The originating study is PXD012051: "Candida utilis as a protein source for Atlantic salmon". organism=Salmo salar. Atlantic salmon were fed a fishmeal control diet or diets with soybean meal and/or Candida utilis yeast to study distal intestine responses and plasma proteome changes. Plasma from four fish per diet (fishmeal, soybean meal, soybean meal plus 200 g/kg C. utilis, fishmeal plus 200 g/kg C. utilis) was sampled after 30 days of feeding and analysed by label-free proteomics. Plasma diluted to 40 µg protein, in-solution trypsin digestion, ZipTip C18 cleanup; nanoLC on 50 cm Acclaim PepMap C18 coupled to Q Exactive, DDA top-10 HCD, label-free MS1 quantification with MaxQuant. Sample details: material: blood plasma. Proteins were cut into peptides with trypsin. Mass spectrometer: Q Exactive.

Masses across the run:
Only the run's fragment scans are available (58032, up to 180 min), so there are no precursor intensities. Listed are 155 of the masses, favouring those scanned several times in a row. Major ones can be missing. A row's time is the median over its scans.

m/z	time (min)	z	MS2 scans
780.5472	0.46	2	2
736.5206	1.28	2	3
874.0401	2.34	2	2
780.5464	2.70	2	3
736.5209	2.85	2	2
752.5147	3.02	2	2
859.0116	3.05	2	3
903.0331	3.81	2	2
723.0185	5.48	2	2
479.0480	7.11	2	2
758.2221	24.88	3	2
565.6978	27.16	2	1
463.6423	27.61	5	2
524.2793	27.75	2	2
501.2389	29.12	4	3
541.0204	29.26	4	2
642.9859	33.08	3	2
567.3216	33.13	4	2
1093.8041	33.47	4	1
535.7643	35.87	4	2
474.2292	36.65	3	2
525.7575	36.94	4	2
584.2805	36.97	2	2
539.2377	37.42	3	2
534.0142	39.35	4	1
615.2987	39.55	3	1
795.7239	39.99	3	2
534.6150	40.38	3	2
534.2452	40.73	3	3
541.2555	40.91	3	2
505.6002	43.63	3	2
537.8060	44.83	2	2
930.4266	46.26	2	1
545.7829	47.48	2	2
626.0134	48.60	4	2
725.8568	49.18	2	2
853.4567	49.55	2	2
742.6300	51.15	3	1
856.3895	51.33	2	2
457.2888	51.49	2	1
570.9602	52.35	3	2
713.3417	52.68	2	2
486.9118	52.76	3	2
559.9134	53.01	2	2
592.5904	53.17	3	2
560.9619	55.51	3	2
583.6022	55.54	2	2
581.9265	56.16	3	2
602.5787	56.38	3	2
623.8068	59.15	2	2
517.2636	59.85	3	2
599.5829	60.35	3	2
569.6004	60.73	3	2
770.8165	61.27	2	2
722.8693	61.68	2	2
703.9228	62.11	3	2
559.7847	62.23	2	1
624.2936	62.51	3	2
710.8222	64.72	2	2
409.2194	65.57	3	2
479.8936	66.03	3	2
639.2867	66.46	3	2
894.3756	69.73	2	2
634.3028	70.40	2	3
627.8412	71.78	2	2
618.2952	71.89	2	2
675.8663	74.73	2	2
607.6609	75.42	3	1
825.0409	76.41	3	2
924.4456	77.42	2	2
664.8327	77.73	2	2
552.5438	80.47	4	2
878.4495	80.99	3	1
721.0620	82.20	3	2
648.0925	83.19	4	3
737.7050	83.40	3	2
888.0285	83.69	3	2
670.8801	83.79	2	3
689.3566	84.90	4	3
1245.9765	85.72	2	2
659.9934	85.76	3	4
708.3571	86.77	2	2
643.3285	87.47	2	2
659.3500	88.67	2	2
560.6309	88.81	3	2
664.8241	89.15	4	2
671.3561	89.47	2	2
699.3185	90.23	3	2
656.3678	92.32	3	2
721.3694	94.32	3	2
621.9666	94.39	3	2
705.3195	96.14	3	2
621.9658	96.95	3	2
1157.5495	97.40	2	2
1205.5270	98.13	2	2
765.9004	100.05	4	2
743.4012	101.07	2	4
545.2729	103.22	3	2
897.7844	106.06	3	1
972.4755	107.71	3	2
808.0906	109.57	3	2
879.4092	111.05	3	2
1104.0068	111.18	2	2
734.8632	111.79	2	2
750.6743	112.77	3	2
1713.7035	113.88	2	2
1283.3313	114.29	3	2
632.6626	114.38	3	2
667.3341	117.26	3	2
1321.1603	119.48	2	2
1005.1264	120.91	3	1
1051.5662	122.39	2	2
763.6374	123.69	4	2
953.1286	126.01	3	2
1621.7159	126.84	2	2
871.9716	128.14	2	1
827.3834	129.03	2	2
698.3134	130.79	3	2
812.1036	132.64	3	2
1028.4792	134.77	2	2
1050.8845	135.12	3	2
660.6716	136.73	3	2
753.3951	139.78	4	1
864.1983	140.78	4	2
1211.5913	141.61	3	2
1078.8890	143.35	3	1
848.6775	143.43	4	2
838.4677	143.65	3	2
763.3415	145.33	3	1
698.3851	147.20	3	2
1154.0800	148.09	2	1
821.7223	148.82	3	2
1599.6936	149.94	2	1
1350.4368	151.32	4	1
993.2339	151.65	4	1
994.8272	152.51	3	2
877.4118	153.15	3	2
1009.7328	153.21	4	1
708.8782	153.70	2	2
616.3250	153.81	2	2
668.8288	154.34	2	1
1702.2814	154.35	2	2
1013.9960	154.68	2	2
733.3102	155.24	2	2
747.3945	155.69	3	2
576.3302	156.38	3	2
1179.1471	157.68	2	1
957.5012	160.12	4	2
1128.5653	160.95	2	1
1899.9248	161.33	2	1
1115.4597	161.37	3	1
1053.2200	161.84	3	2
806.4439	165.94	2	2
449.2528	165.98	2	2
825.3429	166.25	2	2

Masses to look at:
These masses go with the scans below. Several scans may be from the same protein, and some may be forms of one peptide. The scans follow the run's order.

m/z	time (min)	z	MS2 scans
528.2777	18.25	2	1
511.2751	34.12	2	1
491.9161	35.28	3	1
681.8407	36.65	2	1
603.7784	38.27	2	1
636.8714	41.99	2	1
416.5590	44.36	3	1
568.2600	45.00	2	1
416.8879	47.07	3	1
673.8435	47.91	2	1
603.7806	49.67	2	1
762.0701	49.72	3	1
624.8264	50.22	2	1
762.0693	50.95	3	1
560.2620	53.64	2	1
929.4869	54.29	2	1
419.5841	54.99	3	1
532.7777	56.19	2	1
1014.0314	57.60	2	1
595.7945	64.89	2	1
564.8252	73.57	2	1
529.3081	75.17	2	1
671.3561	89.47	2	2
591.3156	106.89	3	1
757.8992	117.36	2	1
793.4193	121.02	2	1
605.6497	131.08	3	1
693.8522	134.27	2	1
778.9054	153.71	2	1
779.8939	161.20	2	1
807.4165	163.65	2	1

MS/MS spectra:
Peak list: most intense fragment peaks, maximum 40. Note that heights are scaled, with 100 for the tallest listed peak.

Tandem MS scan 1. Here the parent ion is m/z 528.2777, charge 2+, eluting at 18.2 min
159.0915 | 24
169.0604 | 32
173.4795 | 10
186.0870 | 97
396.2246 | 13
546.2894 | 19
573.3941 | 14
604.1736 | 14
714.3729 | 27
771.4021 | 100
Proposed peptide: GQVGPAAEQAK (prob. 0.90)
Source protein: Apolipoprotein A-I (APOA1, B5XBH3)
Fragment annotation:
- y8, 771.4021
- b2, 186.0870
- b2-17, 169.0604
- y7, 714.3729
- y5, 546.2894

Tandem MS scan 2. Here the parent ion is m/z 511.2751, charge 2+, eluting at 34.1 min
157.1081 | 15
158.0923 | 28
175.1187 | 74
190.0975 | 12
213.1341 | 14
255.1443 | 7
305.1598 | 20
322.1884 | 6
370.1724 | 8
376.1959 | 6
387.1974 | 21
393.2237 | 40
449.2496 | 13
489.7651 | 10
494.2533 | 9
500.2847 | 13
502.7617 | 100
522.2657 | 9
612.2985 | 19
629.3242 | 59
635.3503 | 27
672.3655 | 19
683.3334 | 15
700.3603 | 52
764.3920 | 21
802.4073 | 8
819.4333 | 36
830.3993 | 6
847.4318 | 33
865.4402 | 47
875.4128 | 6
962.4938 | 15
Proposed peptide: RTELEAFR (prob. 0.99)
Source protein: Apolipoprotein A-I (APOA1, B5XBH3)
Fragment annotation:
- p-17^2+, 502.7617
- y1, 175.1187
- b5, 629.3242
- b6, 700.3603
- y7, 865.4402
- y3, 393.2237
- a7, 819.4333
- b7, 847.4318
- y1-17, 158.0923
- y5, 635.3503
- b3, 387.1974
- y6, 764.3920
- y2-17, 305.1598
- b5-17, 612.2985
- a6, 672.3655
- b6-17, 683.3334
- y1-18, 157.1081
- b4, 500.2847
- y4, 522.2657
- b3-17, 370.1724
- b7-17, 830.3993
- y3-17, 376.1959
- y2, 322.1884

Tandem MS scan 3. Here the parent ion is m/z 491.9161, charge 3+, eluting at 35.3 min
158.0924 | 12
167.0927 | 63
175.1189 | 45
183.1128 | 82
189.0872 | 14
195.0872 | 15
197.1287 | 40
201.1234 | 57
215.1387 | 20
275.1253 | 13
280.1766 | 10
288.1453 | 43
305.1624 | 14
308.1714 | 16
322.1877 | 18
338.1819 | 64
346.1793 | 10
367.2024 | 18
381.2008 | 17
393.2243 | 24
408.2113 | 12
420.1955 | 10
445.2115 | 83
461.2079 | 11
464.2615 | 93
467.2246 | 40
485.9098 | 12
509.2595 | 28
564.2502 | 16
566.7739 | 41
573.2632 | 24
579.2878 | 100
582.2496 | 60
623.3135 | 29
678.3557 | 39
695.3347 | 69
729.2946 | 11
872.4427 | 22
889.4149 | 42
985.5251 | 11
Proposed peptide: EVLDKH[Carbamidomethyl]IDEYR (prob. 0.90)
Source protein: Apolipoprotein A-I (APOA1, B5XBH3)
Fragment annotation:
- y6^2+, 445.2115
- y5, 695.3347
- y2, 338.1819
- y4, 582.2496
- a2, 201.1234
- y1, 175.1189
- y6, 889.4149
- y8^2+, 566.7739
- y3, 467.2246
- y9^2+, 623.3135
- y7^2+, 509.2595
- b6-18^2+, 381.2008
- int H[Carbamidomethyl]I, 308.1714
- y1-17, 158.0924
- p-18^3+, 485.9098
- int H[Carbamidomethyl]I-28, 280.1766

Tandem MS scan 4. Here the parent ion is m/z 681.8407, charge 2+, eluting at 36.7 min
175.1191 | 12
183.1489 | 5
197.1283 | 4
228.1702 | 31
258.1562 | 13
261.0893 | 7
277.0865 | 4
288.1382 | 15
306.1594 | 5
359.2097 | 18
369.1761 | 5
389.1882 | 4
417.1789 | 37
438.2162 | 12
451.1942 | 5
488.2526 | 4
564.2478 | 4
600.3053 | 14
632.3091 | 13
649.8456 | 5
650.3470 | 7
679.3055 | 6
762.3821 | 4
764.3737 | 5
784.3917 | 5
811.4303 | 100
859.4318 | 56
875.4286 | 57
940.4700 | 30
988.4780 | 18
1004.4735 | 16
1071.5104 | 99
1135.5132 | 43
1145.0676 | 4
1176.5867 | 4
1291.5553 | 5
Proposed peptide: VKMEPVVEEM[Oxidation]R (prob. 0.99)
Source protein: Apolipoprotein A-I (APOA1, B5XBH3)
Fragment annotation:
- y7-64, 811.4303
- y9-64, 1071.5104
- y7, 875.4286
- y9, 1135.5132
- b2, 228.1702
- y8-64, 940.4700
- b3, 359.2097
- y8, 1004.4735
- y10-64^2+, 600.3053
- y10^2+, 632.3091
- y2-64, 258.1562
- y7^2+, 438.2162
- y1, 175.1191
- p-64^2+ iso1, 650.3470
- y5, 679.3055
- p-64^2+, 649.8456
- y3, 451.1942
- b4, 488.2526

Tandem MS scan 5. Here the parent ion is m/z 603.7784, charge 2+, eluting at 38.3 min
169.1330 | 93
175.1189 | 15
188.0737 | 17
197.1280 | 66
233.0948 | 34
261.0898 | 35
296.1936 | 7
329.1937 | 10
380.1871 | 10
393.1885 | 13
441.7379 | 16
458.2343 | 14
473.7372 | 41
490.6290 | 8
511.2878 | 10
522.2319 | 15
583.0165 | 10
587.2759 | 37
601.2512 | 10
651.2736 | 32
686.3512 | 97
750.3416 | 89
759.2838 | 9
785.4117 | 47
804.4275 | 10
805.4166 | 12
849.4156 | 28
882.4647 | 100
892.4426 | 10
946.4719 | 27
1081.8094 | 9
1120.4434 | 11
Proposed peptide: MEPVVEEM[Oxidation]RA (prob. 0.99)
Source protein: Apolipoprotein A-I (APOA1, B5XBH3)
Fragment annotation:
- y8-64, 882.4647
- y6, 750.3416
- y7-64, 785.4117
- y8^2+, 473.7372
- y5-64, 587.2759
- b2, 261.0898
- a2, 233.0948
- y5, 651.2736
- y7, 849.4156
- y8, 946.4719
- y8-64^2+, 441.7379
- y4, 522.2319
- y4-64, 458.2343
- y3, 393.1885
- y3-64, 329.1937
- int PVV, 296.1936

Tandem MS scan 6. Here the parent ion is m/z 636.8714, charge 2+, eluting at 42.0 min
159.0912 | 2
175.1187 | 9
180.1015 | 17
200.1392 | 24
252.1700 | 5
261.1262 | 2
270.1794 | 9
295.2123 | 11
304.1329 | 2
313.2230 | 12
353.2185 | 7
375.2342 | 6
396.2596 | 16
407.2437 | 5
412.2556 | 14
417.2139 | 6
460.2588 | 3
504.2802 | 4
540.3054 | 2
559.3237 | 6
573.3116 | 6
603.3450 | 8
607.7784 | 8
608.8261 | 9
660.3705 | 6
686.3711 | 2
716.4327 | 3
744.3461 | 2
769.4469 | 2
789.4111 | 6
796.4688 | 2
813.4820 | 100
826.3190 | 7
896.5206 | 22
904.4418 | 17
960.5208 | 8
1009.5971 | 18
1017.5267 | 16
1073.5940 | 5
Proposed peptide: AKLM[Oxidation]PIVETVR (prob. 0.99)
Source protein: Apolipoprotein A-I (APOA1, B5XBH3)
Fragment annotation:
- y7, 813.4820
- b2, 200.1392
- y8-64, 896.5206
- y9-64, 1009.5971
- b4-64, 396.2596
- b3, 313.2230
- b3-18, 295.2123
- y1, 175.1187
- y8, 960.5208
- y5, 603.3450
- y3, 375.2342
- y7^2+, 407.2437
- y9, 1073.5940
- y4, 504.2802
- b4, 460.2588
- y6, 716.4327
- int LM[Oxidation], 261.1262
- int PIVET, 540.3054

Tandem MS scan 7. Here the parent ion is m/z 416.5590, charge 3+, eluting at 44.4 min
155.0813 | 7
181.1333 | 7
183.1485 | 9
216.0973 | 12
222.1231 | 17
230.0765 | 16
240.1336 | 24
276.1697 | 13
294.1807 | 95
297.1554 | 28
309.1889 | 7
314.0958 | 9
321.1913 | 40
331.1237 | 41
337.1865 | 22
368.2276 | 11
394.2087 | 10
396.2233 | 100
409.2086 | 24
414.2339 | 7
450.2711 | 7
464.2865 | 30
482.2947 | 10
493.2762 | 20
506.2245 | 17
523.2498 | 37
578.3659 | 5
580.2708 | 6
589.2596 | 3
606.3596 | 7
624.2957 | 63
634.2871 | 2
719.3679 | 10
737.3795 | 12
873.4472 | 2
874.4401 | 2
Proposed peptide: EKVGPLTNDFK (prob. 0.99)
Source protein: Apolipoprotein A-I (APOA1, B5XBH3)
Fragment annotation:
- b4-18, 396.2233
- y2, 294.1807
- y5, 624.2957
- int TND, 331.1237
- y4, 523.2498
- y3, 409.2086
- b2-18, 240.1336
- b5-18, 493.2762
- y4-17, 506.2245
- int ND, 230.0765
- y2-18, 276.1697
- y6, 737.3795
- int TN, 216.0973
- y6-18, 719.3679
- int GP, 155.0813
- b4, 414.2339
- b6-18, 606.3596
- y8-18, 873.4472

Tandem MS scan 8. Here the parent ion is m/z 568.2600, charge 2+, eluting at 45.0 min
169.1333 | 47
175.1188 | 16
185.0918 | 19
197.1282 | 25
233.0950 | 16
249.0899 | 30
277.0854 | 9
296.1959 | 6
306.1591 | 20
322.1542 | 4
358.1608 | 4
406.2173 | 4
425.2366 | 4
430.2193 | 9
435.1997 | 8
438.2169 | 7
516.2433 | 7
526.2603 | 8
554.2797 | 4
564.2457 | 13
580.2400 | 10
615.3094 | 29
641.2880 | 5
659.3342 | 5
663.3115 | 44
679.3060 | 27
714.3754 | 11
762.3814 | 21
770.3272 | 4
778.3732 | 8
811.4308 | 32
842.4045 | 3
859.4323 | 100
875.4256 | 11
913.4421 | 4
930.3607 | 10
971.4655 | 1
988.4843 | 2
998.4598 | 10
Proposed peptide: M[Oxidation]EPVVEEMR (prob. 0.99)
Source protein: Apolipoprotein A-I (APOA1, B5XBH3)
Fragment annotation:
- y7, 859.4323
- int PV-28, 169.1333
- y5, 663.3115
- a2, 249.0899
- int PV, 197.1282
- y6, 762.3814
- y2, 306.1591
- y1, 175.1188
- y4, 564.2457
- y7^2+, 430.2193
- b2, 277.0854
- y3, 435.1997
- int PVV, 296.1959
- int PVVEE, 554.2797
- int VEE, 358.1608
- int EPVV, 425.2366
- y7-17, 842.4045
- y8, 988.4843

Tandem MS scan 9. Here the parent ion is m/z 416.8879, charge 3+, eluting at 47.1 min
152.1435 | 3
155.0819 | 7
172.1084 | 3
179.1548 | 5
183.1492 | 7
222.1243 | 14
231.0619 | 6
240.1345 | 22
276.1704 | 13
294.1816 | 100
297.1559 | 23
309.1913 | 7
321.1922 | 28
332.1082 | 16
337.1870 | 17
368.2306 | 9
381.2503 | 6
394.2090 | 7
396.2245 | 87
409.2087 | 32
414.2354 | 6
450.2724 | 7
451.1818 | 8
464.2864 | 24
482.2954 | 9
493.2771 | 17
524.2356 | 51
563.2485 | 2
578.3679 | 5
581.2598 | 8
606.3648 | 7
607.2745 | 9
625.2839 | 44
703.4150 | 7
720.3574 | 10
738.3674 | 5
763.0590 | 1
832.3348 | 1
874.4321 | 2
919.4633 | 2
Relative to scan 7, the neutral mass is about 0.99 Da heavier. The peaks in common include that scan's b4, y2 and y3. Moved by the same mass: scan 7's y4 to 524.2356, y5 to 625.2839, y6 to 738.3674.
Proposed peptide: EKVGPLTN[Deamidated]DFK (prob. 0.99)
Source protein: Apolipoprotein A-I (APOA1, B5XBH3)
Fragment annotation:
- y2, 294.1816
- b4-18, 396.2245
- y4, 524.2356
- y5, 625.2839
- y3, 409.2087
- b2-18, 240.1345
- b5-18, 493.2771
- int TN[Deamidated]D, 332.1082
- y2-18, 276.1704
- y6-18, 720.3574
- y5-18, 607.2745
- int GP, 155.0819
- b6-18, 606.3648
- b4, 414.2354
- int N[Deamidated]D, 231.0619
- y6, 738.3674
- y8-18, 874.4321

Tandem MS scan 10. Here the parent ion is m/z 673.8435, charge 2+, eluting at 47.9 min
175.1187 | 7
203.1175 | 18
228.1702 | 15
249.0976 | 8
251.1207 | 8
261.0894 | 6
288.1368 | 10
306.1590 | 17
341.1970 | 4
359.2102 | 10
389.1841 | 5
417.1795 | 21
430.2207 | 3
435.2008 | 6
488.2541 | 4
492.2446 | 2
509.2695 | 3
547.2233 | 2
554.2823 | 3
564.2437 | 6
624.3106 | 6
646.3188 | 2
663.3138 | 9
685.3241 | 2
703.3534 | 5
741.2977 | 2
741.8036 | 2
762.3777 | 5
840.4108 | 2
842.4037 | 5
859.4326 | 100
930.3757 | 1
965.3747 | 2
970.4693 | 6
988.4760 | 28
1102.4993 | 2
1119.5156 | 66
Compared with scan 4, the neutral mass is about 15.99 Da lighter. Recurring here: that scan's b2, b3, b4 and y1. Moved by the same mass, divided by the ion's charge: that scan's y3 to 435.2008, y5 to 663.3138, y7 to 859.4326, y7^2+ to 430.2207, y8 to 988.4760.
Proposed peptide: VKMEPVVEEMR (prob. 0.99)
Source protein: Apolipoprotein A-I (APOA1, B5XBH3)
Fragment annotation:
- y7, 859.4326
- y9, 1119.5156
- y8, 988.4760
- y2, 306.1590
- b2, 228.1702
- b3, 359.2102
- y5, 663.3138
- y1, 175.1187
- y8-18, 970.4693
- y3, 435.2008
- int ME, 261.0894
- y10^2+, 624.3106
- y4, 564.2437
- y6, 762.3777
- y7-17, 842.4037
- int KME, 389.1841
- b3-18, 341.1970
- b4, 488.2541
- int PVVEE, 554.2823
- y7^2+, 430.2207
- int PVVEEM, 685.3241
- y9-17, 1102.4993

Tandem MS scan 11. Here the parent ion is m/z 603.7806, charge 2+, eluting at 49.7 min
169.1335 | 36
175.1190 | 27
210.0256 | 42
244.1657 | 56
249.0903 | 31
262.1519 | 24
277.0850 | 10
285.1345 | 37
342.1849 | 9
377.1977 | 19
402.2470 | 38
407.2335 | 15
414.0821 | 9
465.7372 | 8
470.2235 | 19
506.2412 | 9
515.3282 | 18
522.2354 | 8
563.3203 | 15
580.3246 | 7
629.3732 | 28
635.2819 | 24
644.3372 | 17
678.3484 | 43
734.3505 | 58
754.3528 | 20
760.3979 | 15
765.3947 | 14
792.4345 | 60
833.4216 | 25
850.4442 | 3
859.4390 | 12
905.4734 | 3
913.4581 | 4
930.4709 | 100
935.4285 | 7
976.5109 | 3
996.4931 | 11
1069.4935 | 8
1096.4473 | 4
Against scan 8, the neutral mass is about 71.04 Da heavier. The peaks in common include that scan's b2. Shifted by that mass: that scan's y2 to 377.1977 (y3 here), y3 to 506.2412 (y4 here), y4 to 635.2819 (y5 here), y5 to 734.3505 (y6 here), y6 to 833.4216 (y7 here).
Proposed peptide: M[Oxidation]EPVVEEMRA (prob. 0.99)
Source protein: Apolipoprotein A-I (APOA1, B5XBH3)
Fragment annotation:
- y8, 930.4709
- y6, 734.3505
- a2, 249.0903
- y7, 833.4216
- y5, 635.2819
- y3, 377.1977
- b2, 277.0850
- y4, 506.2412
- y8^2+, 465.7372

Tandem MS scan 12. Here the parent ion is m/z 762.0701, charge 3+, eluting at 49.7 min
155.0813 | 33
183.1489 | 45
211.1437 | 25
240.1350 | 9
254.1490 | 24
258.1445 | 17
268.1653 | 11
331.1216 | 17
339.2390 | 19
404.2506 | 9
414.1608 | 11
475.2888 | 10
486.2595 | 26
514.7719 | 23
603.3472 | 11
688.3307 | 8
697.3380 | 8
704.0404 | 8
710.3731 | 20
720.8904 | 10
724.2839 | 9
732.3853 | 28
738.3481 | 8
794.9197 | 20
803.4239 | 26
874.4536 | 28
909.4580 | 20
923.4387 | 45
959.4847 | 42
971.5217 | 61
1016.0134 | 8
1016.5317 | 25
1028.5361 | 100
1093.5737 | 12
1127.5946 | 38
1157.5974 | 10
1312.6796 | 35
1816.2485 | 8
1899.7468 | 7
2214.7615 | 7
Proposed peptide: VGPLTNDFKGQVGPAAEQAKEK (prob. 0.99)
Source protein: Apolipoprotein A-I (APOA1, B5XBH3)
Fragment annotation:
- y10, 1028.5361
- y9, 971.5217
- int PL-28, 183.1489
- y18^2+, 959.4847
- y11, 1127.5946
- y13, 1312.6796
- int GP, 155.0813
- y8, 874.4536
- y6, 732.3853
- y9^2+, 486.2595
- y7, 803.4239
- int PL, 211.1437
- b3, 254.1490
- y10^2+, 514.7719
- y2-18, 258.1445
- int TND, 331.1216
- int GPL, 268.1653
- y5, 603.3472
- b11, 1157.5974
- y4, 475.2888
- y14^2+, 720.8904
- int PAA, 240.1350
- y3, 404.2506
- int PLTNDF, 688.3307
- y19^2+, 1016.0134
- b7, 697.3380

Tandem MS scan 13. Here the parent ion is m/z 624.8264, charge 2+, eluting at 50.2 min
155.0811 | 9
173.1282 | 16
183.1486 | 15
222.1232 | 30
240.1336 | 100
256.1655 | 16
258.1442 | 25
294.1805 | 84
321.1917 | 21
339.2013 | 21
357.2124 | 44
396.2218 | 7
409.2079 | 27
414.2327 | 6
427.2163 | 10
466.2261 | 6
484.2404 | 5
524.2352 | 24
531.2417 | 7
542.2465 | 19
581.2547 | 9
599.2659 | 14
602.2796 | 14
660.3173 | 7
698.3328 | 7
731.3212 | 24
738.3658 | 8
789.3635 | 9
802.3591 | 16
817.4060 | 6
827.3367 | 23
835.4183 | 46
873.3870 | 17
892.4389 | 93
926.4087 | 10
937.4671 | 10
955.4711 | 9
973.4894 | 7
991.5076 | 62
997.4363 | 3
The same neutral mass as scan 9, in a different charge state, but 3 min later. The peaks in common include that scan's b4, y2, y3, y4 and y6.
Proposed peptide: EKVGPLTN[Deamidated]DFK (prob. 0.99)
Source protein: Apolipoprotein A-I (APOA1, B5XBH3)
Fragment annotation:
- b2-18, 240.1336
- y8, 892.4389
- y2, 294.1805
- y9, 991.5076
- y7, 835.4183
- b3, 357.2124
- y3, 409.2079
- b2, 258.1442
- y4, 524.2352
- b3-18, 339.2013
- int PLTN[Deamidated]D, 542.2465
- b9-18, 937.4671
- int PLTN[Deamidated], 427.2163
- b9, 955.4711
- int GP, 155.0811
- y6, 738.3658
- y9-18, 973.4894
- b4-18, 396.2218
- y7-18, 817.4060
- b4, 414.2327

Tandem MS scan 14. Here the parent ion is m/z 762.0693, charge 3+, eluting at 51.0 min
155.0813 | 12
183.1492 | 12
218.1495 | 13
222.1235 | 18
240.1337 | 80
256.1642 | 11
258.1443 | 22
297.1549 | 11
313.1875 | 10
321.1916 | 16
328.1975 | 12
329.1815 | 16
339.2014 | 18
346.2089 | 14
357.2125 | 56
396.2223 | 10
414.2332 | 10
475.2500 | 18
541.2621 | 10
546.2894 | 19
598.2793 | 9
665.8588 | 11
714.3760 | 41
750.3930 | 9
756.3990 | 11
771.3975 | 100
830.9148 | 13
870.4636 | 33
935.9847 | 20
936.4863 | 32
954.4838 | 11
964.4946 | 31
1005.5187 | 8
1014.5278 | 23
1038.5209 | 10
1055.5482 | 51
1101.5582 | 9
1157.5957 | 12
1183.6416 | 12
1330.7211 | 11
Relative to scan 1, this peptide measures about 1228.65 Da heavier. The peaks in common include that scan's y5, y7 and y8.
Proposed peptide: EKVGPLTNDFKGQVGPAAEQAK (prob. 0.99)
Source protein: Apolipoprotein A-I (APOA1, B5XBH3)
Fragment annotation:
- y8, 771.3975
- b2-18, 240.1337
- b3, 357.2125
- y11, 1055.5482
- y7, 714.3760
- y9, 870.4636
- y18^2+ iso1, 936.4863
- y19^2+, 964.4946
- b2, 258.1443
- y18^2+, 935.9847
- y5, 546.2894
- b3-18, 339.2014
- y4, 475.2500
- y3-17, 329.1815
- y3, 346.2089
- y2, 218.1495
- y16^2+, 830.9148
- y12, 1183.6416
- int GP, 155.0813
- y3-18, 328.1975
- y13^2+, 665.8588
- b9, 954.4838
- int GPAA, 297.1549
- p-17^3+, 756.3990
- b4-18, 396.2223
- int PLTND, 541.2621
- y11-17, 1038.5209
- b4, 414.2332
- b10, 1101.5582
- y20-17^2+, 1005.5187

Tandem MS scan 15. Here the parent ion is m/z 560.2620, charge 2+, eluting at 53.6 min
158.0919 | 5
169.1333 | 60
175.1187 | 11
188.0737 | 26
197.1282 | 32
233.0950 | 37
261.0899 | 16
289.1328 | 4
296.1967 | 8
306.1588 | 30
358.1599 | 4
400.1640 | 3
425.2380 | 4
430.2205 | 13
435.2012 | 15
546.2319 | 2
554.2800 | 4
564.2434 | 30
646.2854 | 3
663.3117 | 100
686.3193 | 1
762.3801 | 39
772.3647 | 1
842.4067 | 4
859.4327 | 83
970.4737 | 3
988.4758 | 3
Relative to scan 8, this peptide measures about 16.00 Da lighter. Shared peaks include scan 8's y2, y3, y4, y5, y6, y7, y7^2+ and y8. Moved by the same mass: that scan's b2 to 261.0899.
Proposed peptide: MEPVVEEMR (prob. 0.99)
Source protein: Apolipoprotein A-I (APOA1, B5XBH3)
Fragment annotation:
- y5, 663.3117
- y7, 859.4327
- int PV-28, 169.1333
- y6, 762.3801
- a2, 233.0950
- int PV, 197.1282
- y2, 306.1588
- y4, 564.2434
- b2, 261.0899
- y3, 435.2012
- y7^2+, 430.2205
- y1, 175.1187
- int PVV, 296.1967
- y1-17, 158.0919
- y7-17, 842.4067
- int VEE, 358.1599
- y2-17, 289.1328
- int PVVEE, 554.2800
- int EPVV, 425.2380
- y8, 988.4758
- y8-18, 970.4737
- y5-17, 646.2854
- y4-18, 546.2319

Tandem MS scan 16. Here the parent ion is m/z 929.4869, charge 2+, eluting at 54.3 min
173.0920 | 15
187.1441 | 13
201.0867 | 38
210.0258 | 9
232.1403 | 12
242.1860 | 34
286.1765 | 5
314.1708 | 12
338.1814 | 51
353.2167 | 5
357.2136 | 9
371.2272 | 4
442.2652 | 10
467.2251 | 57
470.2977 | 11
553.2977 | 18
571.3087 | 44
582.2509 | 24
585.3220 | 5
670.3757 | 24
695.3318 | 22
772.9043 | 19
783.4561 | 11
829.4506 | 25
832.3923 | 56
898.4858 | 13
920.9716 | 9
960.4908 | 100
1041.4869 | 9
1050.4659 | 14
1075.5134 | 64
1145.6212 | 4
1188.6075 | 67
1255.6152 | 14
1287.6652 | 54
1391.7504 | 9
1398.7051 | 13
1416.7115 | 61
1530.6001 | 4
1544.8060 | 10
Against scan 3, the neutral mass is about 384.23 Da heavier. Recurring here: scan 3's y2, y3, y4 and y5.
Proposed peptide: AELKEVLDKHIDEYR (prob. 0.99)
Source protein: Apolipoprotein A-I (APOA1, B5XBH3)
Fragment annotation:
- y7, 960.4908
- y9, 1188.6075
- y8, 1075.5134
- y11, 1416.7115
- y3, 467.2251
- y6, 832.3923
- y10, 1287.6652
- y2, 338.1814
- b5, 571.3087
- b2, 201.0867
- int LK, 242.1860
- y13^2+, 829.4506
- y4, 582.2509
- b6, 670.3757
- y5, 695.3318
- y12^2+, 772.9043
- b5-18, 553.2977
- a2, 173.0920
- b8, 898.4858
- y11-18, 1398.7051
- b3, 314.1708
- b7, 783.4561
- int LKEV, 470.2977
- y12, 1544.8060
- b4, 442.2652
- int KEV, 357.2136
- p-17^2+, 920.9716
- b12, 1391.7504
- int ELK-18, 353.2167
- a3, 286.1765
- b10-18, 1145.6212
- int ELK, 371.2272

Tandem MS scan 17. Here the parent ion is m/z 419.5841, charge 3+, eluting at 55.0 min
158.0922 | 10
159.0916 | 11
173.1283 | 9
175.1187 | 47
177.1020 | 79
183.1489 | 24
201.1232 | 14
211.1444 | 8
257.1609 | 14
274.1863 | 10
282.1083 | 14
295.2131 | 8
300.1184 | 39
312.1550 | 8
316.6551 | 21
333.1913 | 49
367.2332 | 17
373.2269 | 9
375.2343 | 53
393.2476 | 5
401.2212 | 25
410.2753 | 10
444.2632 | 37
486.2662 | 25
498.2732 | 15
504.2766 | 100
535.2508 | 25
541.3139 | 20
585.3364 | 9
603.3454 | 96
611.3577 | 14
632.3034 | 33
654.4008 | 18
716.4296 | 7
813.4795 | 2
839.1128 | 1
Relative to scan 6, the neutral mass is about 16.00 Da lighter. Recurring here: that scan's y1, y3, y4, y5, y6 and y7. Moved by the same mass: that scan's b4 to 444.2632.
Proposed peptide: AKLMPIVETVR (prob. 0.99)
Source protein: Apolipoprotein A-I (APOA1, B5XBH3)
Fragment annotation:
- y4, 504.2766
- y5, 603.3454
- y3, 375.2343
- y1, 175.1187
- b4, 444.2632
- y4-18, 486.2662
- int PI-28, 183.1489
- b5, 541.3139
- b6, 654.4008
- y2-17, 257.1609
- int TV, 201.1232
- y2, 274.1863
- y1-17, 158.0922
- int KLM, 373.2269
- y5-18, 585.3364
- int TV-28, 173.1283
- int PI, 211.1444
- b3-18, 295.2131
- y6, 716.4296
- y7, 813.4795

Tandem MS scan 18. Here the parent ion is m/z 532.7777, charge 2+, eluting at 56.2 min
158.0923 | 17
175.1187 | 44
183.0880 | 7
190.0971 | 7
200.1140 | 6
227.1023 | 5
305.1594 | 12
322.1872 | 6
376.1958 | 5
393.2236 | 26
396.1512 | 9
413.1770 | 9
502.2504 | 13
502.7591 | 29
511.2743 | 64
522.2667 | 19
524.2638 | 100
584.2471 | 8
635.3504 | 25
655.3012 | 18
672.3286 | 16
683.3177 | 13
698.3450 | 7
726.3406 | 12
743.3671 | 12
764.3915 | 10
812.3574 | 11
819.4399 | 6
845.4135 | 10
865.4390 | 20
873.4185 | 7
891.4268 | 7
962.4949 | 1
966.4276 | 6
Relative to scan 2, the neutral mass is about 43.01 Da heavier. Recurring here: that scan's y1, y2, y3, y4, y5, y6 and y7. Shifted by that mass: that scan's b5 to 672.3286, b6 to 743.3671.
Proposed peptide: [Carbamyl]-RTELEAFR (prob. 0.90)
Source protein: Apolipoprotein A-I (APOA1, B5XBH3)
Fragment annotation:
- p-17^2+, 524.2638
- y1, 175.1187
- y3, 393.2236
- y5, 635.3504
- y7, 865.4390
- y4, 522.2667
- b5-17, 655.3012
- y1-17, 158.0923
- b5, 672.3286
- b6-17, 726.3406
- b6, 743.3671
- y2-17, 305.1594
- y6, 764.3915
- b3-17, 413.1770
- b1, 200.1140
- y2, 322.1872
- y3-17, 376.1958

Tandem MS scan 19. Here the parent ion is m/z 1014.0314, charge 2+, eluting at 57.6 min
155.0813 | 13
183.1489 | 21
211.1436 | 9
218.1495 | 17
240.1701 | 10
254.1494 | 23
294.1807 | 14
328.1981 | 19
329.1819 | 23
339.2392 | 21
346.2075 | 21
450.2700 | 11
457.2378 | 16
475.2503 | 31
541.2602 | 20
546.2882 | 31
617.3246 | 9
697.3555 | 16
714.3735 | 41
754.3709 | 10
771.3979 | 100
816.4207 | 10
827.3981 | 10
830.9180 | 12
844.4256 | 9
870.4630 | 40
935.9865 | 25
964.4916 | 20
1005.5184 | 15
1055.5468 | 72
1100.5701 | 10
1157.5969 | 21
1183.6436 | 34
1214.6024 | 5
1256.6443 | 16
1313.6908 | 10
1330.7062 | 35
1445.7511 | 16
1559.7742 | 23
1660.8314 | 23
Compared with scan 14, this peptide measures about 257.14 Da lighter. Recurring here: scan 14's y7, y8, y9, y11, y12, y16^2+, y18^2+ and y19^2+. Moved by the same mass: that scan's b9 to 697.3555 (b7 here), b10 to 844.4256 (b8 here).
Proposed peptide: VGPLTNDFKGQVGPAAEQAK (prob. 0.99)
Source protein: Apolipoprotein A-I (APOA1, B5XBH3)
Fragment annotation:
- y8, 771.3979
- y11, 1055.5468
- y7, 714.3735
- y9, 870.4630
- y13, 1330.7062
- y12, 1183.6436
- y5, 546.2882
- y4, 475.2503
- y18^2+, 935.9865
- y15, 1559.7742
- y16, 1660.8314
- y3-17, 329.1819
- b3, 254.1494
- y3, 346.2075
- int PL-28, 183.1489
- b11, 1157.5969
- y19^2+, 964.4916
- int PLTND, 541.2602
- y3-18, 328.1981
- y2, 218.1495
- y14, 1445.7511
- y4-18, 457.2378
- b7, 697.3555
- b12, 1256.6443
- p-17^2+, 1005.5184
- int GP, 155.0813
- y16^2+, 830.9180
- b5-18, 450.2700
- a8, 816.4207
- b13, 1313.6908
- b8-17, 827.3981
- y8-17, 754.3709
- int PL, 211.1436
- y6, 617.3246
- b8, 844.4256

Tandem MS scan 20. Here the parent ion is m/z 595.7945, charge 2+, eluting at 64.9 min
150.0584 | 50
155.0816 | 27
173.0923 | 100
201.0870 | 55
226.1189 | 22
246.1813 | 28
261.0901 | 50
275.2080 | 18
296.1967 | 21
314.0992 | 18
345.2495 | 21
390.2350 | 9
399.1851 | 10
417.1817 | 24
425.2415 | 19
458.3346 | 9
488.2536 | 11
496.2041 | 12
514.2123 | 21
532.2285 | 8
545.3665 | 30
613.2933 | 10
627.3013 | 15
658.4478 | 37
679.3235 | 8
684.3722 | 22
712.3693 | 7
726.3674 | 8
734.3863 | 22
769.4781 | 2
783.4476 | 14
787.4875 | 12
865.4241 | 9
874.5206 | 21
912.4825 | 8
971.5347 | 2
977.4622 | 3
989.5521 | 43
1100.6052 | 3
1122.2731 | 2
Proposed peptide: VKMEPVVEEM (prob. 0.99)
Source protein: Apolipoprotein A-I (APOA1, B5XBH3)
Fragment annotation:
- y2-18, 261.0901
- y1, 150.0584
- b6, 684.3722
- b7, 783.4476
- b4, 488.2536
- b8, 912.4825

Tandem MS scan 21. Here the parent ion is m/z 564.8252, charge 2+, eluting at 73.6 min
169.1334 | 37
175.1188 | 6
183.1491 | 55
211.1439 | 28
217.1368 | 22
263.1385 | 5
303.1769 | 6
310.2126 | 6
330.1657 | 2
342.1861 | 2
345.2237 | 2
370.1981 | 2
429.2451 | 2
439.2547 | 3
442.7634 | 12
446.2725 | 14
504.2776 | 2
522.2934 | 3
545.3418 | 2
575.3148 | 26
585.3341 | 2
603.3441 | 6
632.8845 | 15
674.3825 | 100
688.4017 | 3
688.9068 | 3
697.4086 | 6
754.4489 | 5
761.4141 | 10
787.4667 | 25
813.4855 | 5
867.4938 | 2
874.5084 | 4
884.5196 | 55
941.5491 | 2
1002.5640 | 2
Proposed peptide: LMPIVETVRA (prob. 0.99)
Source protein: Apolipoprotein A-I (APOA1, B5XBH3)
Fragment annotation:
- y6, 674.3825
- int PI-28, 183.1491
- y8, 884.5196
- int PI, 211.1439
- y5, 575.3148
- y7, 787.4667
- a2, 217.1368
- y4, 446.2725
- y8^2+, 442.7634
- int PIV, 310.2126
- int PIVE, 439.2547
- y3, 345.2237
- int VET, 330.1657
- y4-17, 429.2451
- y8-17, 867.4938
- b3, 342.1861

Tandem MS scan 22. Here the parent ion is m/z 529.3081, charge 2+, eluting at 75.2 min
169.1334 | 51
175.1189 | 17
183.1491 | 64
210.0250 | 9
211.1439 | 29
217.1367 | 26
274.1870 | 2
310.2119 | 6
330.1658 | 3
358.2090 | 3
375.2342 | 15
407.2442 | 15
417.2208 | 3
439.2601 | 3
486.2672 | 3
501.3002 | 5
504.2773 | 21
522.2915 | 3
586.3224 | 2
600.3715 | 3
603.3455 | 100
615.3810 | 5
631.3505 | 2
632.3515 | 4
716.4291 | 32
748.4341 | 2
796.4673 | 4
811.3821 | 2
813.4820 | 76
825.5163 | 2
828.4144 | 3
Compared with scan 21, the neutral mass is about 71.03 Da lighter. Moved by the same mass: scan 21's y3 to 274.1870 (y2 here), y4 to 375.2342 (y3 here), y5 to 504.2773 (y4 here), y6 to 603.3455 (y5 here), y7 to 716.4291 (y6 here).
Proposed peptide: LMPIVETVR (prob. 0.99)
Source protein: Apolipoprotein A-I (APOA1, B5XBH3)
Fragment annotation:
- y5, 603.3455
- y7, 813.4820
- int PI-28, 183.1491
- y6, 716.4291
- int PI, 211.1439
- a2, 217.1367
- y4, 504.2773
- y1, 175.1189
- y7^2+, 407.2442
- y3, 375.2342
- int PIV, 310.2119
- int VET, 330.1658
- y4-18, 486.2672
- y3-17, 358.2090
- y2, 274.1870
- y5-17, 586.3224

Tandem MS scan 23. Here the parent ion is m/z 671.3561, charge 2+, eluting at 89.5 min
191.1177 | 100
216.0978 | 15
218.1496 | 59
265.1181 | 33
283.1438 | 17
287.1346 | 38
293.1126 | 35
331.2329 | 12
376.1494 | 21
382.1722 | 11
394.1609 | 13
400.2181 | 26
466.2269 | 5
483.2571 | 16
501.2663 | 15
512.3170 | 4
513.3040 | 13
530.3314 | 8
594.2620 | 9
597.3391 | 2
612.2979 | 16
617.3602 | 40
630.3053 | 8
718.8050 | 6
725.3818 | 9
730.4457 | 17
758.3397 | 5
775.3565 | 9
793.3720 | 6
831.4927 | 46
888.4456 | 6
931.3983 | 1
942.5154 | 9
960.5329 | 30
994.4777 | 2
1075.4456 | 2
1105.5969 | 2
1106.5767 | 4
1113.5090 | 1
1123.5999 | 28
Proposed peptide: AFYETISQAIKA (prob. 0.99)
Source protein: Apolipoprotein A-I (APOA1, B5XBH3)
Fragment annotation:
- a2, 191.1177
- y2, 218.1496
- y8, 831.4927
- y6, 617.3602
- int SQA, 287.1346
- int YE, 293.1126
- int YE-28, 265.1181
- y9, 960.5329
- y10, 1123.5999
- int ISQA, 400.2181
- int YET-18, 376.1494
- y7, 730.4457
- int SQ, 216.0978
- y5-17, 513.3040
- int YET, 394.1609
- y3, 331.2329
- b3, 382.1722
- y9-18, 942.5154
- b5-18, 594.2620
- y5, 530.3314
- y10-17, 1106.5767
- y10-18, 1105.5969

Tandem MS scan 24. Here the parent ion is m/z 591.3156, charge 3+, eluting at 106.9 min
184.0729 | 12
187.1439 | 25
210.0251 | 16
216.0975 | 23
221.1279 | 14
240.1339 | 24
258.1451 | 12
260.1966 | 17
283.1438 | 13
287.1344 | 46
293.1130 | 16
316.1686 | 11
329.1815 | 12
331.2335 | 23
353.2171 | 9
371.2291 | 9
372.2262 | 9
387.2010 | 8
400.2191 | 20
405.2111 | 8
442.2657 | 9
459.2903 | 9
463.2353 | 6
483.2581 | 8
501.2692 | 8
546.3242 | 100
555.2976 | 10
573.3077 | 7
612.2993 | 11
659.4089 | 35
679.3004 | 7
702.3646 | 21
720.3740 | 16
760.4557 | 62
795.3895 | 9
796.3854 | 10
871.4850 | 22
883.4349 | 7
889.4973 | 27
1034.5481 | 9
Proposed peptide: EKLMAFYETISQAIK (prob. 0.99)
Source protein: Apolipoprotein A-I (APOA1, B5XBH3)
Fragment annotation:
- y5, 546.3242
- y7, 760.4557
- int SQA, 287.1344
- y6, 659.4089
- y8, 889.4973
- b2-18, 240.1339
- y3, 331.2335
- int SQ, 216.0975
- y8-18, 871.4850
- b6-18, 702.3646
- int ISQA, 400.2191
- y2, 260.1966
- int YE, 293.1130
- b6, 720.3740
- b2, 258.1451
- int ISQ, 329.1815
- int LMA, 316.1686
- b5-18, 555.2976
- b3-18, 353.2171
- b3, 371.2291
- y4-17, 442.2657
- y9-18, 1034.5481
- y4, 459.2903
- b5, 573.3077
- b7, 883.4349
- int LMAF, 463.2353

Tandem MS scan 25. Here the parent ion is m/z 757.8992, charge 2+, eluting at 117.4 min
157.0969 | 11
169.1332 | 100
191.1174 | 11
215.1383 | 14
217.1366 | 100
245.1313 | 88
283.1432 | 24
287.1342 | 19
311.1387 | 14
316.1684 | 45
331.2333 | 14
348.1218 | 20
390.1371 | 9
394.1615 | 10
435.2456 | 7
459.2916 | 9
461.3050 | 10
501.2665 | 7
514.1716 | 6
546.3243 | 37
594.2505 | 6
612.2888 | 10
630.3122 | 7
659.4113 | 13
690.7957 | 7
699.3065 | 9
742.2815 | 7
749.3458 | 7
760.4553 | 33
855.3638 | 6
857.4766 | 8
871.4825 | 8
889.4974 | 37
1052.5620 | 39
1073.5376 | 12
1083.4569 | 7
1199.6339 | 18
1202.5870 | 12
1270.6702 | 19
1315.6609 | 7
Against scan 24, the neutral mass is about 257.14 Da lighter. Shared peaks include that scan's y3, y4, y5, y6, y7 and y8. Shifted by that mass: that scan's b5 to 316.1684 (b3 here).
Proposed peptide: LMAFYETISQAIK (prob. 0.99)
Source protein: Apolipoprotein A-I (APOA1, B5XBH3)
Fragment annotation:
- a2, 217.1366
- b2, 245.1313
- b3, 316.1684
- y9, 1052.5620
- y5, 546.3243
- y8, 889.4974
- y7, 760.4553
- int FY-28, 283.1432
- y11, 1270.6702
- int SQA, 287.1342
- y10, 1199.6339
- int FY, 311.1387
- int TI, 215.1383
- y3, 331.2333
- y6, 659.4113
- int YET, 394.1615
- y4, 459.2916
- y8-18, 871.4825

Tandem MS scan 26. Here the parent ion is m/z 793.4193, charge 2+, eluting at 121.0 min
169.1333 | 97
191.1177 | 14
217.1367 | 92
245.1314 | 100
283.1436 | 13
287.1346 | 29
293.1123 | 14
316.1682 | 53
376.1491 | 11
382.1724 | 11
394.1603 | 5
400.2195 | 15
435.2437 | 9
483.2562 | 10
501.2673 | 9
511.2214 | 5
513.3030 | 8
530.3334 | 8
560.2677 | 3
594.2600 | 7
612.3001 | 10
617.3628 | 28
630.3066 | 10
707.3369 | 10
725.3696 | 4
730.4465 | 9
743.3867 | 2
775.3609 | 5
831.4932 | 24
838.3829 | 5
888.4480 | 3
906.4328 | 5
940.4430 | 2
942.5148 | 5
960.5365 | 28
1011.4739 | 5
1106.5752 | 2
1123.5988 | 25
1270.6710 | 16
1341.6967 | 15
Against scan 25, the neutral mass is about 71.04 Da heavier. The peaks in common include that scan's b2 and b3. Shifted by that mass: that scan's y4 to 530.3334 (y5 here), y5 to 617.3628 (y6 here), y6 to 730.4465 (y7 here), y7 to 831.4932 (y8 here), y8 to 960.5365 (y9 here).
Proposed peptide: LMAFYETISQAIKA (prob. 0.99)
Source protein: Apolipoprotein A-I (APOA1, B5XBH3)
Fragment annotation:
- b2, 245.1314
- a2, 217.1367
- b3, 316.1682
- int SQA, 287.1346
- y6, 617.3628
- y9, 960.5365
- y10, 1123.5988
- y8, 831.4932
- y11, 1270.6710
- int ISQA, 400.2195
- y12, 1341.6967
- int YE, 293.1123
- int YET-18, 376.1491
- y7, 730.4465
- y5, 530.3334
- y5-17, 513.3030
- b7-18, 838.3829
- int YET, 394.1603
- int AFYE, 511.2214
- y9-18, 942.5148
- y10-17, 1106.5752

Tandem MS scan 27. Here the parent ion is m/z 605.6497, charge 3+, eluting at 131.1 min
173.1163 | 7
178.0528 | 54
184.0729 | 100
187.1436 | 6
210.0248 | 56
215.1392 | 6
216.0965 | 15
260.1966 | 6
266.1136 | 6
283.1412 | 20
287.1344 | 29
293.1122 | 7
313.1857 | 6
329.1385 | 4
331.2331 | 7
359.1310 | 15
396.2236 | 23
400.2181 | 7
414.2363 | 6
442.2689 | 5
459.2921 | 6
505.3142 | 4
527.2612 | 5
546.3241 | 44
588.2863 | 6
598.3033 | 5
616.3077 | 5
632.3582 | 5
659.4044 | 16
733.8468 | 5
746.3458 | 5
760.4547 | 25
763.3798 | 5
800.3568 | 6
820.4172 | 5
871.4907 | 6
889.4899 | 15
Relative to scan 24, this peptide measures about 43.00 Da heavier. Shared peaks include scan 24's y2, y3, y4, y5, y6, y7 and y8. Moved by the same mass: that scan's b3 to 414.2363, b5 to 616.3077, b6 to 763.3798.
Proposed peptide: [Carbamyl]-EKLMAFYETISQAIK (prob. 0.80) or EK[Carbamyl]LMAFYETISQAIK (prob. 0.10) or something else (prob. 0.10)
The fragments leave the site open.
Source protein: Apolipoprotein A-I (APOA1, B5XBH3)
Fragment annotation for the leading candidate:
- y5, 546.3241
- int SQA, 287.1344
- y7, 760.4547
- b3-18, 396.2236
- b2-18, 283.1412
- y6, 659.4044
- y8, 889.4899
- y3, 331.2331
- int ISQA, 400.2181
- y8-18, 871.4907
- b3, 414.2363
- int QAI, 313.1857
- y2, 260.1966
- y4, 459.2921
- y4-17, 442.2689
- b4-18, 527.2612
- b5-18, 598.3033
- b5, 616.3077
- b6, 763.3798
- b6-17, 746.3458
- b12-18^2+, 733.8468

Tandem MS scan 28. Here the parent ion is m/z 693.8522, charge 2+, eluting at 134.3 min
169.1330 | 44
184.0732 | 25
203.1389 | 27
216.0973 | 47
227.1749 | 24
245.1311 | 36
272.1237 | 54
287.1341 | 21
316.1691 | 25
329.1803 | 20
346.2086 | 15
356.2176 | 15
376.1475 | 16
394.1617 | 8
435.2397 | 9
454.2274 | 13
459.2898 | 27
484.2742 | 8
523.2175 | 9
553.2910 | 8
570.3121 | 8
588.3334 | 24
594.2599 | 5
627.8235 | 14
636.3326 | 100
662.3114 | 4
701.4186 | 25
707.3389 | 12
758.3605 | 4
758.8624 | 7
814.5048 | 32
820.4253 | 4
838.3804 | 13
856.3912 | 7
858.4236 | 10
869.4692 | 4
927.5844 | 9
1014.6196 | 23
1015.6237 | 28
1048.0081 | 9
Relative to scan 25, the neutral mass is about 128.09 Da lighter. Shared peaks include that scan's b2 and b3. Shifted by that mass: scan 25's y3 to 203.1389 (y2 here).
Proposed peptide: LMAFYETISQAI (prob. 0.75) or something else (prob. 0.25)
Source protein: Apolipoprotein A-I (APOA1, B5XBH3), if the peptide is right
Fragment annotation:
- b2, 245.1311
- y2, 203.1389
- b3, 316.1691
- b7-18, 838.3804
- b7, 856.3912

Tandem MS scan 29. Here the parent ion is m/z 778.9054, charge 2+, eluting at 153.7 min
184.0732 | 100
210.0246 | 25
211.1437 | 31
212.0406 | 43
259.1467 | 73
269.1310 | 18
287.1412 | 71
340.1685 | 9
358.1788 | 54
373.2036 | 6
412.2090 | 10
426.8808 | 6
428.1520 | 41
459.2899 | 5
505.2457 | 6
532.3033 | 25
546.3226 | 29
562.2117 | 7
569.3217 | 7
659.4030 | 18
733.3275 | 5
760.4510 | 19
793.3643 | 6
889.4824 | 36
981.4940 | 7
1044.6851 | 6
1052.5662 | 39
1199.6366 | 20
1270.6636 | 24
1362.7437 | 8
Against scan 25, the neutral mass is about 42.01 Da heavier. Shared peaks include that scan's y4, y5, y6, y7, y8, y9, y10 and y11. Shifted by that mass: that scan's b2 to 287.1412, b3 to 358.1788.
Proposed peptide: [Acetyl]-LMAFYETISQAIK (prob. 0.80) or something else (prob. 0.20)
Source protein: Apolipoprotein A-I (APOA1, B5XBH3), if the peptide is right
Fragment annotation:
- a2, 259.1467
- b2, 287.1412
- b3, 358.1788
- y9, 1052.5662
- y8, 889.4824
- y5, 546.3226
- y11, 1270.6636
- y10, 1199.6366
- y7, 760.4510
- y6, 659.4030
- b2-18, 269.1310
- b3-18, 340.1685
- b4, 505.2457
- y4, 459.2899

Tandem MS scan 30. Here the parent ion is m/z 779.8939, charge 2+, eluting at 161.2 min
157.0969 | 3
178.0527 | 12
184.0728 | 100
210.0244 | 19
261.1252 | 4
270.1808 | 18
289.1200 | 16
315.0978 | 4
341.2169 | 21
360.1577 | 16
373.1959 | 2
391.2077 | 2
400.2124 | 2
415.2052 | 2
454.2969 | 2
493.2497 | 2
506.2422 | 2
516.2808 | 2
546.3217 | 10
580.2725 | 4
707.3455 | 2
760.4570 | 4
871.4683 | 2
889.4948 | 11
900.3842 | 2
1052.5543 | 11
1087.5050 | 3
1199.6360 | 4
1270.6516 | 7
Compared with scan 25, the neutral mass is about 43.99 Da heavier. Shared peaks include that scan's y5, y7, y8, y9, y10 and y11. Moved by the same mass: scan 25's b2 to 289.1200, b3 to 360.1577.
Proposed peptide: [Formyl]-LM[Oxidation]AFYETISQAIK (prob. 0.85) or something else (prob. 0.15)
Source protein: Apolipoprotein A-I (APOA1, B5XBH3)
Fragment annotation:
- b3, 360.1577
- b2, 289.1200
- y8, 889.4948
- y9, 1052.5543
- y5, 546.3217
- y11, 1270.6516
- y7, 760.4570
- y10, 1199.6360
- a2, 261.1252
- b7, 900.3842

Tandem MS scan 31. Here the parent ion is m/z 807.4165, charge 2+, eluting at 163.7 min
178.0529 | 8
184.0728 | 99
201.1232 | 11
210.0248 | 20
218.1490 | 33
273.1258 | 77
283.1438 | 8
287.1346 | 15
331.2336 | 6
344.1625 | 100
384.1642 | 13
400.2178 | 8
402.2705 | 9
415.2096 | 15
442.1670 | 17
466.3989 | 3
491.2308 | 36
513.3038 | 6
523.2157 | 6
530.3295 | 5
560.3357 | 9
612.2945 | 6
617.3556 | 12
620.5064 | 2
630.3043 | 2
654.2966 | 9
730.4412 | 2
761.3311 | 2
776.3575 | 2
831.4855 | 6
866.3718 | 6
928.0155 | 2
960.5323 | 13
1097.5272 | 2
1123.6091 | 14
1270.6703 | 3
Compared with scan 26, the neutral mass is about 27.99 Da heavier. Shared peaks include scan 26's y5, y6, y7, y8, y9, y10 and y11. Shifted by that mass: scan 26's b2 to 273.1258, b3 to 344.1625.
Proposed peptide: [Formyl]-LMAFYETISQAIKA (prob. 0.90)
Source protein: Apolipoprotein A-I (APOA1, B5XBH3)
Fragment annotation:
- b3, 344.1625
- b2, 273.1258
- b4, 491.2308
- y2, 218.1490
- int SQA, 287.1346
- y10, 1123.6091
- y9, 960.5323
- y6, 617.3556
- y2-17, 201.1232
- y4, 402.2705
- b5, 654.2966
- int ISQA, 400.2178
- y5-17, 513.3038
- y3, 331.2336
- b7-18, 866.3718
- y8, 831.4855
- y5, 530.3295
- y11, 1270.6703
- y7, 730.4412

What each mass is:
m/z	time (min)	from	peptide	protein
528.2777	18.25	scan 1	GQVGPAAEQAK	APOA1
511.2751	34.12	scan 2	RTELEAFR	APOA1
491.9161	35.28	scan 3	EVLDKH[Carbamidomethyl]IDEYR	APOA1
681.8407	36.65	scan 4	VKMEPVVEEM[Oxidation]R	APOA1
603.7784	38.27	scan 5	MEPVVEEM[Oxidation]RA	APOA1
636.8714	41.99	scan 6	AKLM[Oxidation]PIVETVR	APOA1
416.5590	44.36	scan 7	EKVGPLTNDFK	APOA1
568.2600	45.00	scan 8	M[Oxidation]EPVVEEMR	APOA1
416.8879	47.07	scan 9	EKVGPLTN[Deamidated]DFK	APOA1
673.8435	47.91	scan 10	VKMEPVVEEMR	APOA1
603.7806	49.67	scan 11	M[Oxidation]EPVVEEMRA	APOA1
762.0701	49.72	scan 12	VGPLTNDFKGQVGPAAEQAKEK	APOA1
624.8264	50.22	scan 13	EKVGPLTN[Deamidated]DFK	APOA1
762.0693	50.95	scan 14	EKVGPLTNDFKGQVGPAAEQAK	APOA1
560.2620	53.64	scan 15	MEPVVEEMR	APOA1
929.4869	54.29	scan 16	AELKEVLDKHIDEYR	APOA1
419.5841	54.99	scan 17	AKLMPIVETVR	APOA1
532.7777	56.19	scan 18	[Carbamyl]-RTELEAFR	APOA1
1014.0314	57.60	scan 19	VGPLTNDFKGQVGPAAEQAK	APOA1
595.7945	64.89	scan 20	VKMEPVVEEM	APOA1
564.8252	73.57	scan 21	LMPIVETVRA	APOA1
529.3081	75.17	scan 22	LMPIVETVR	APOA1
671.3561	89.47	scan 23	AFYETISQAIKA	APOA1
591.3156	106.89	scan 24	EKLMAFYETISQAIK	APOA1
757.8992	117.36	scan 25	LMAFYETISQAIK	APOA1
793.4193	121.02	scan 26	LMAFYETISQAIKA	APOA1
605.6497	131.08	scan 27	[Carbamyl]-EKLMAFYETISQAIK (site uncertain)	APOA1
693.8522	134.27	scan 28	LMAFYETISQAI (uncertain)	APOA1, if the peptide is right
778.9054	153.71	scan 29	[Acetyl]-LMAFYETISQAIK (uncertain)	APOA1, if the peptide is right
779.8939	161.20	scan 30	[Formyl]-LM[Oxidation]AFYETISQAIK	APOA1
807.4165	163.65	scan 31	[Formyl]-LMAFYETISQAIKA	APOA1

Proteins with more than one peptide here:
- Scans 1, 2, 3, 4, 5, 6, 7, 8, 9, 10, 11, 12, 13, 14, 15, 16, 17, 18, 19, 20, 21, 22, 23, 24, 25, 26, 27, 30 and 31: 19 peptides of Apolipoprotein A-I (APOA1, B5XBH3). These scans cover residues 122-136, 151-170, 181-192 and 225-262 of its 262 residues. Scans 28 and 29 may belong here too.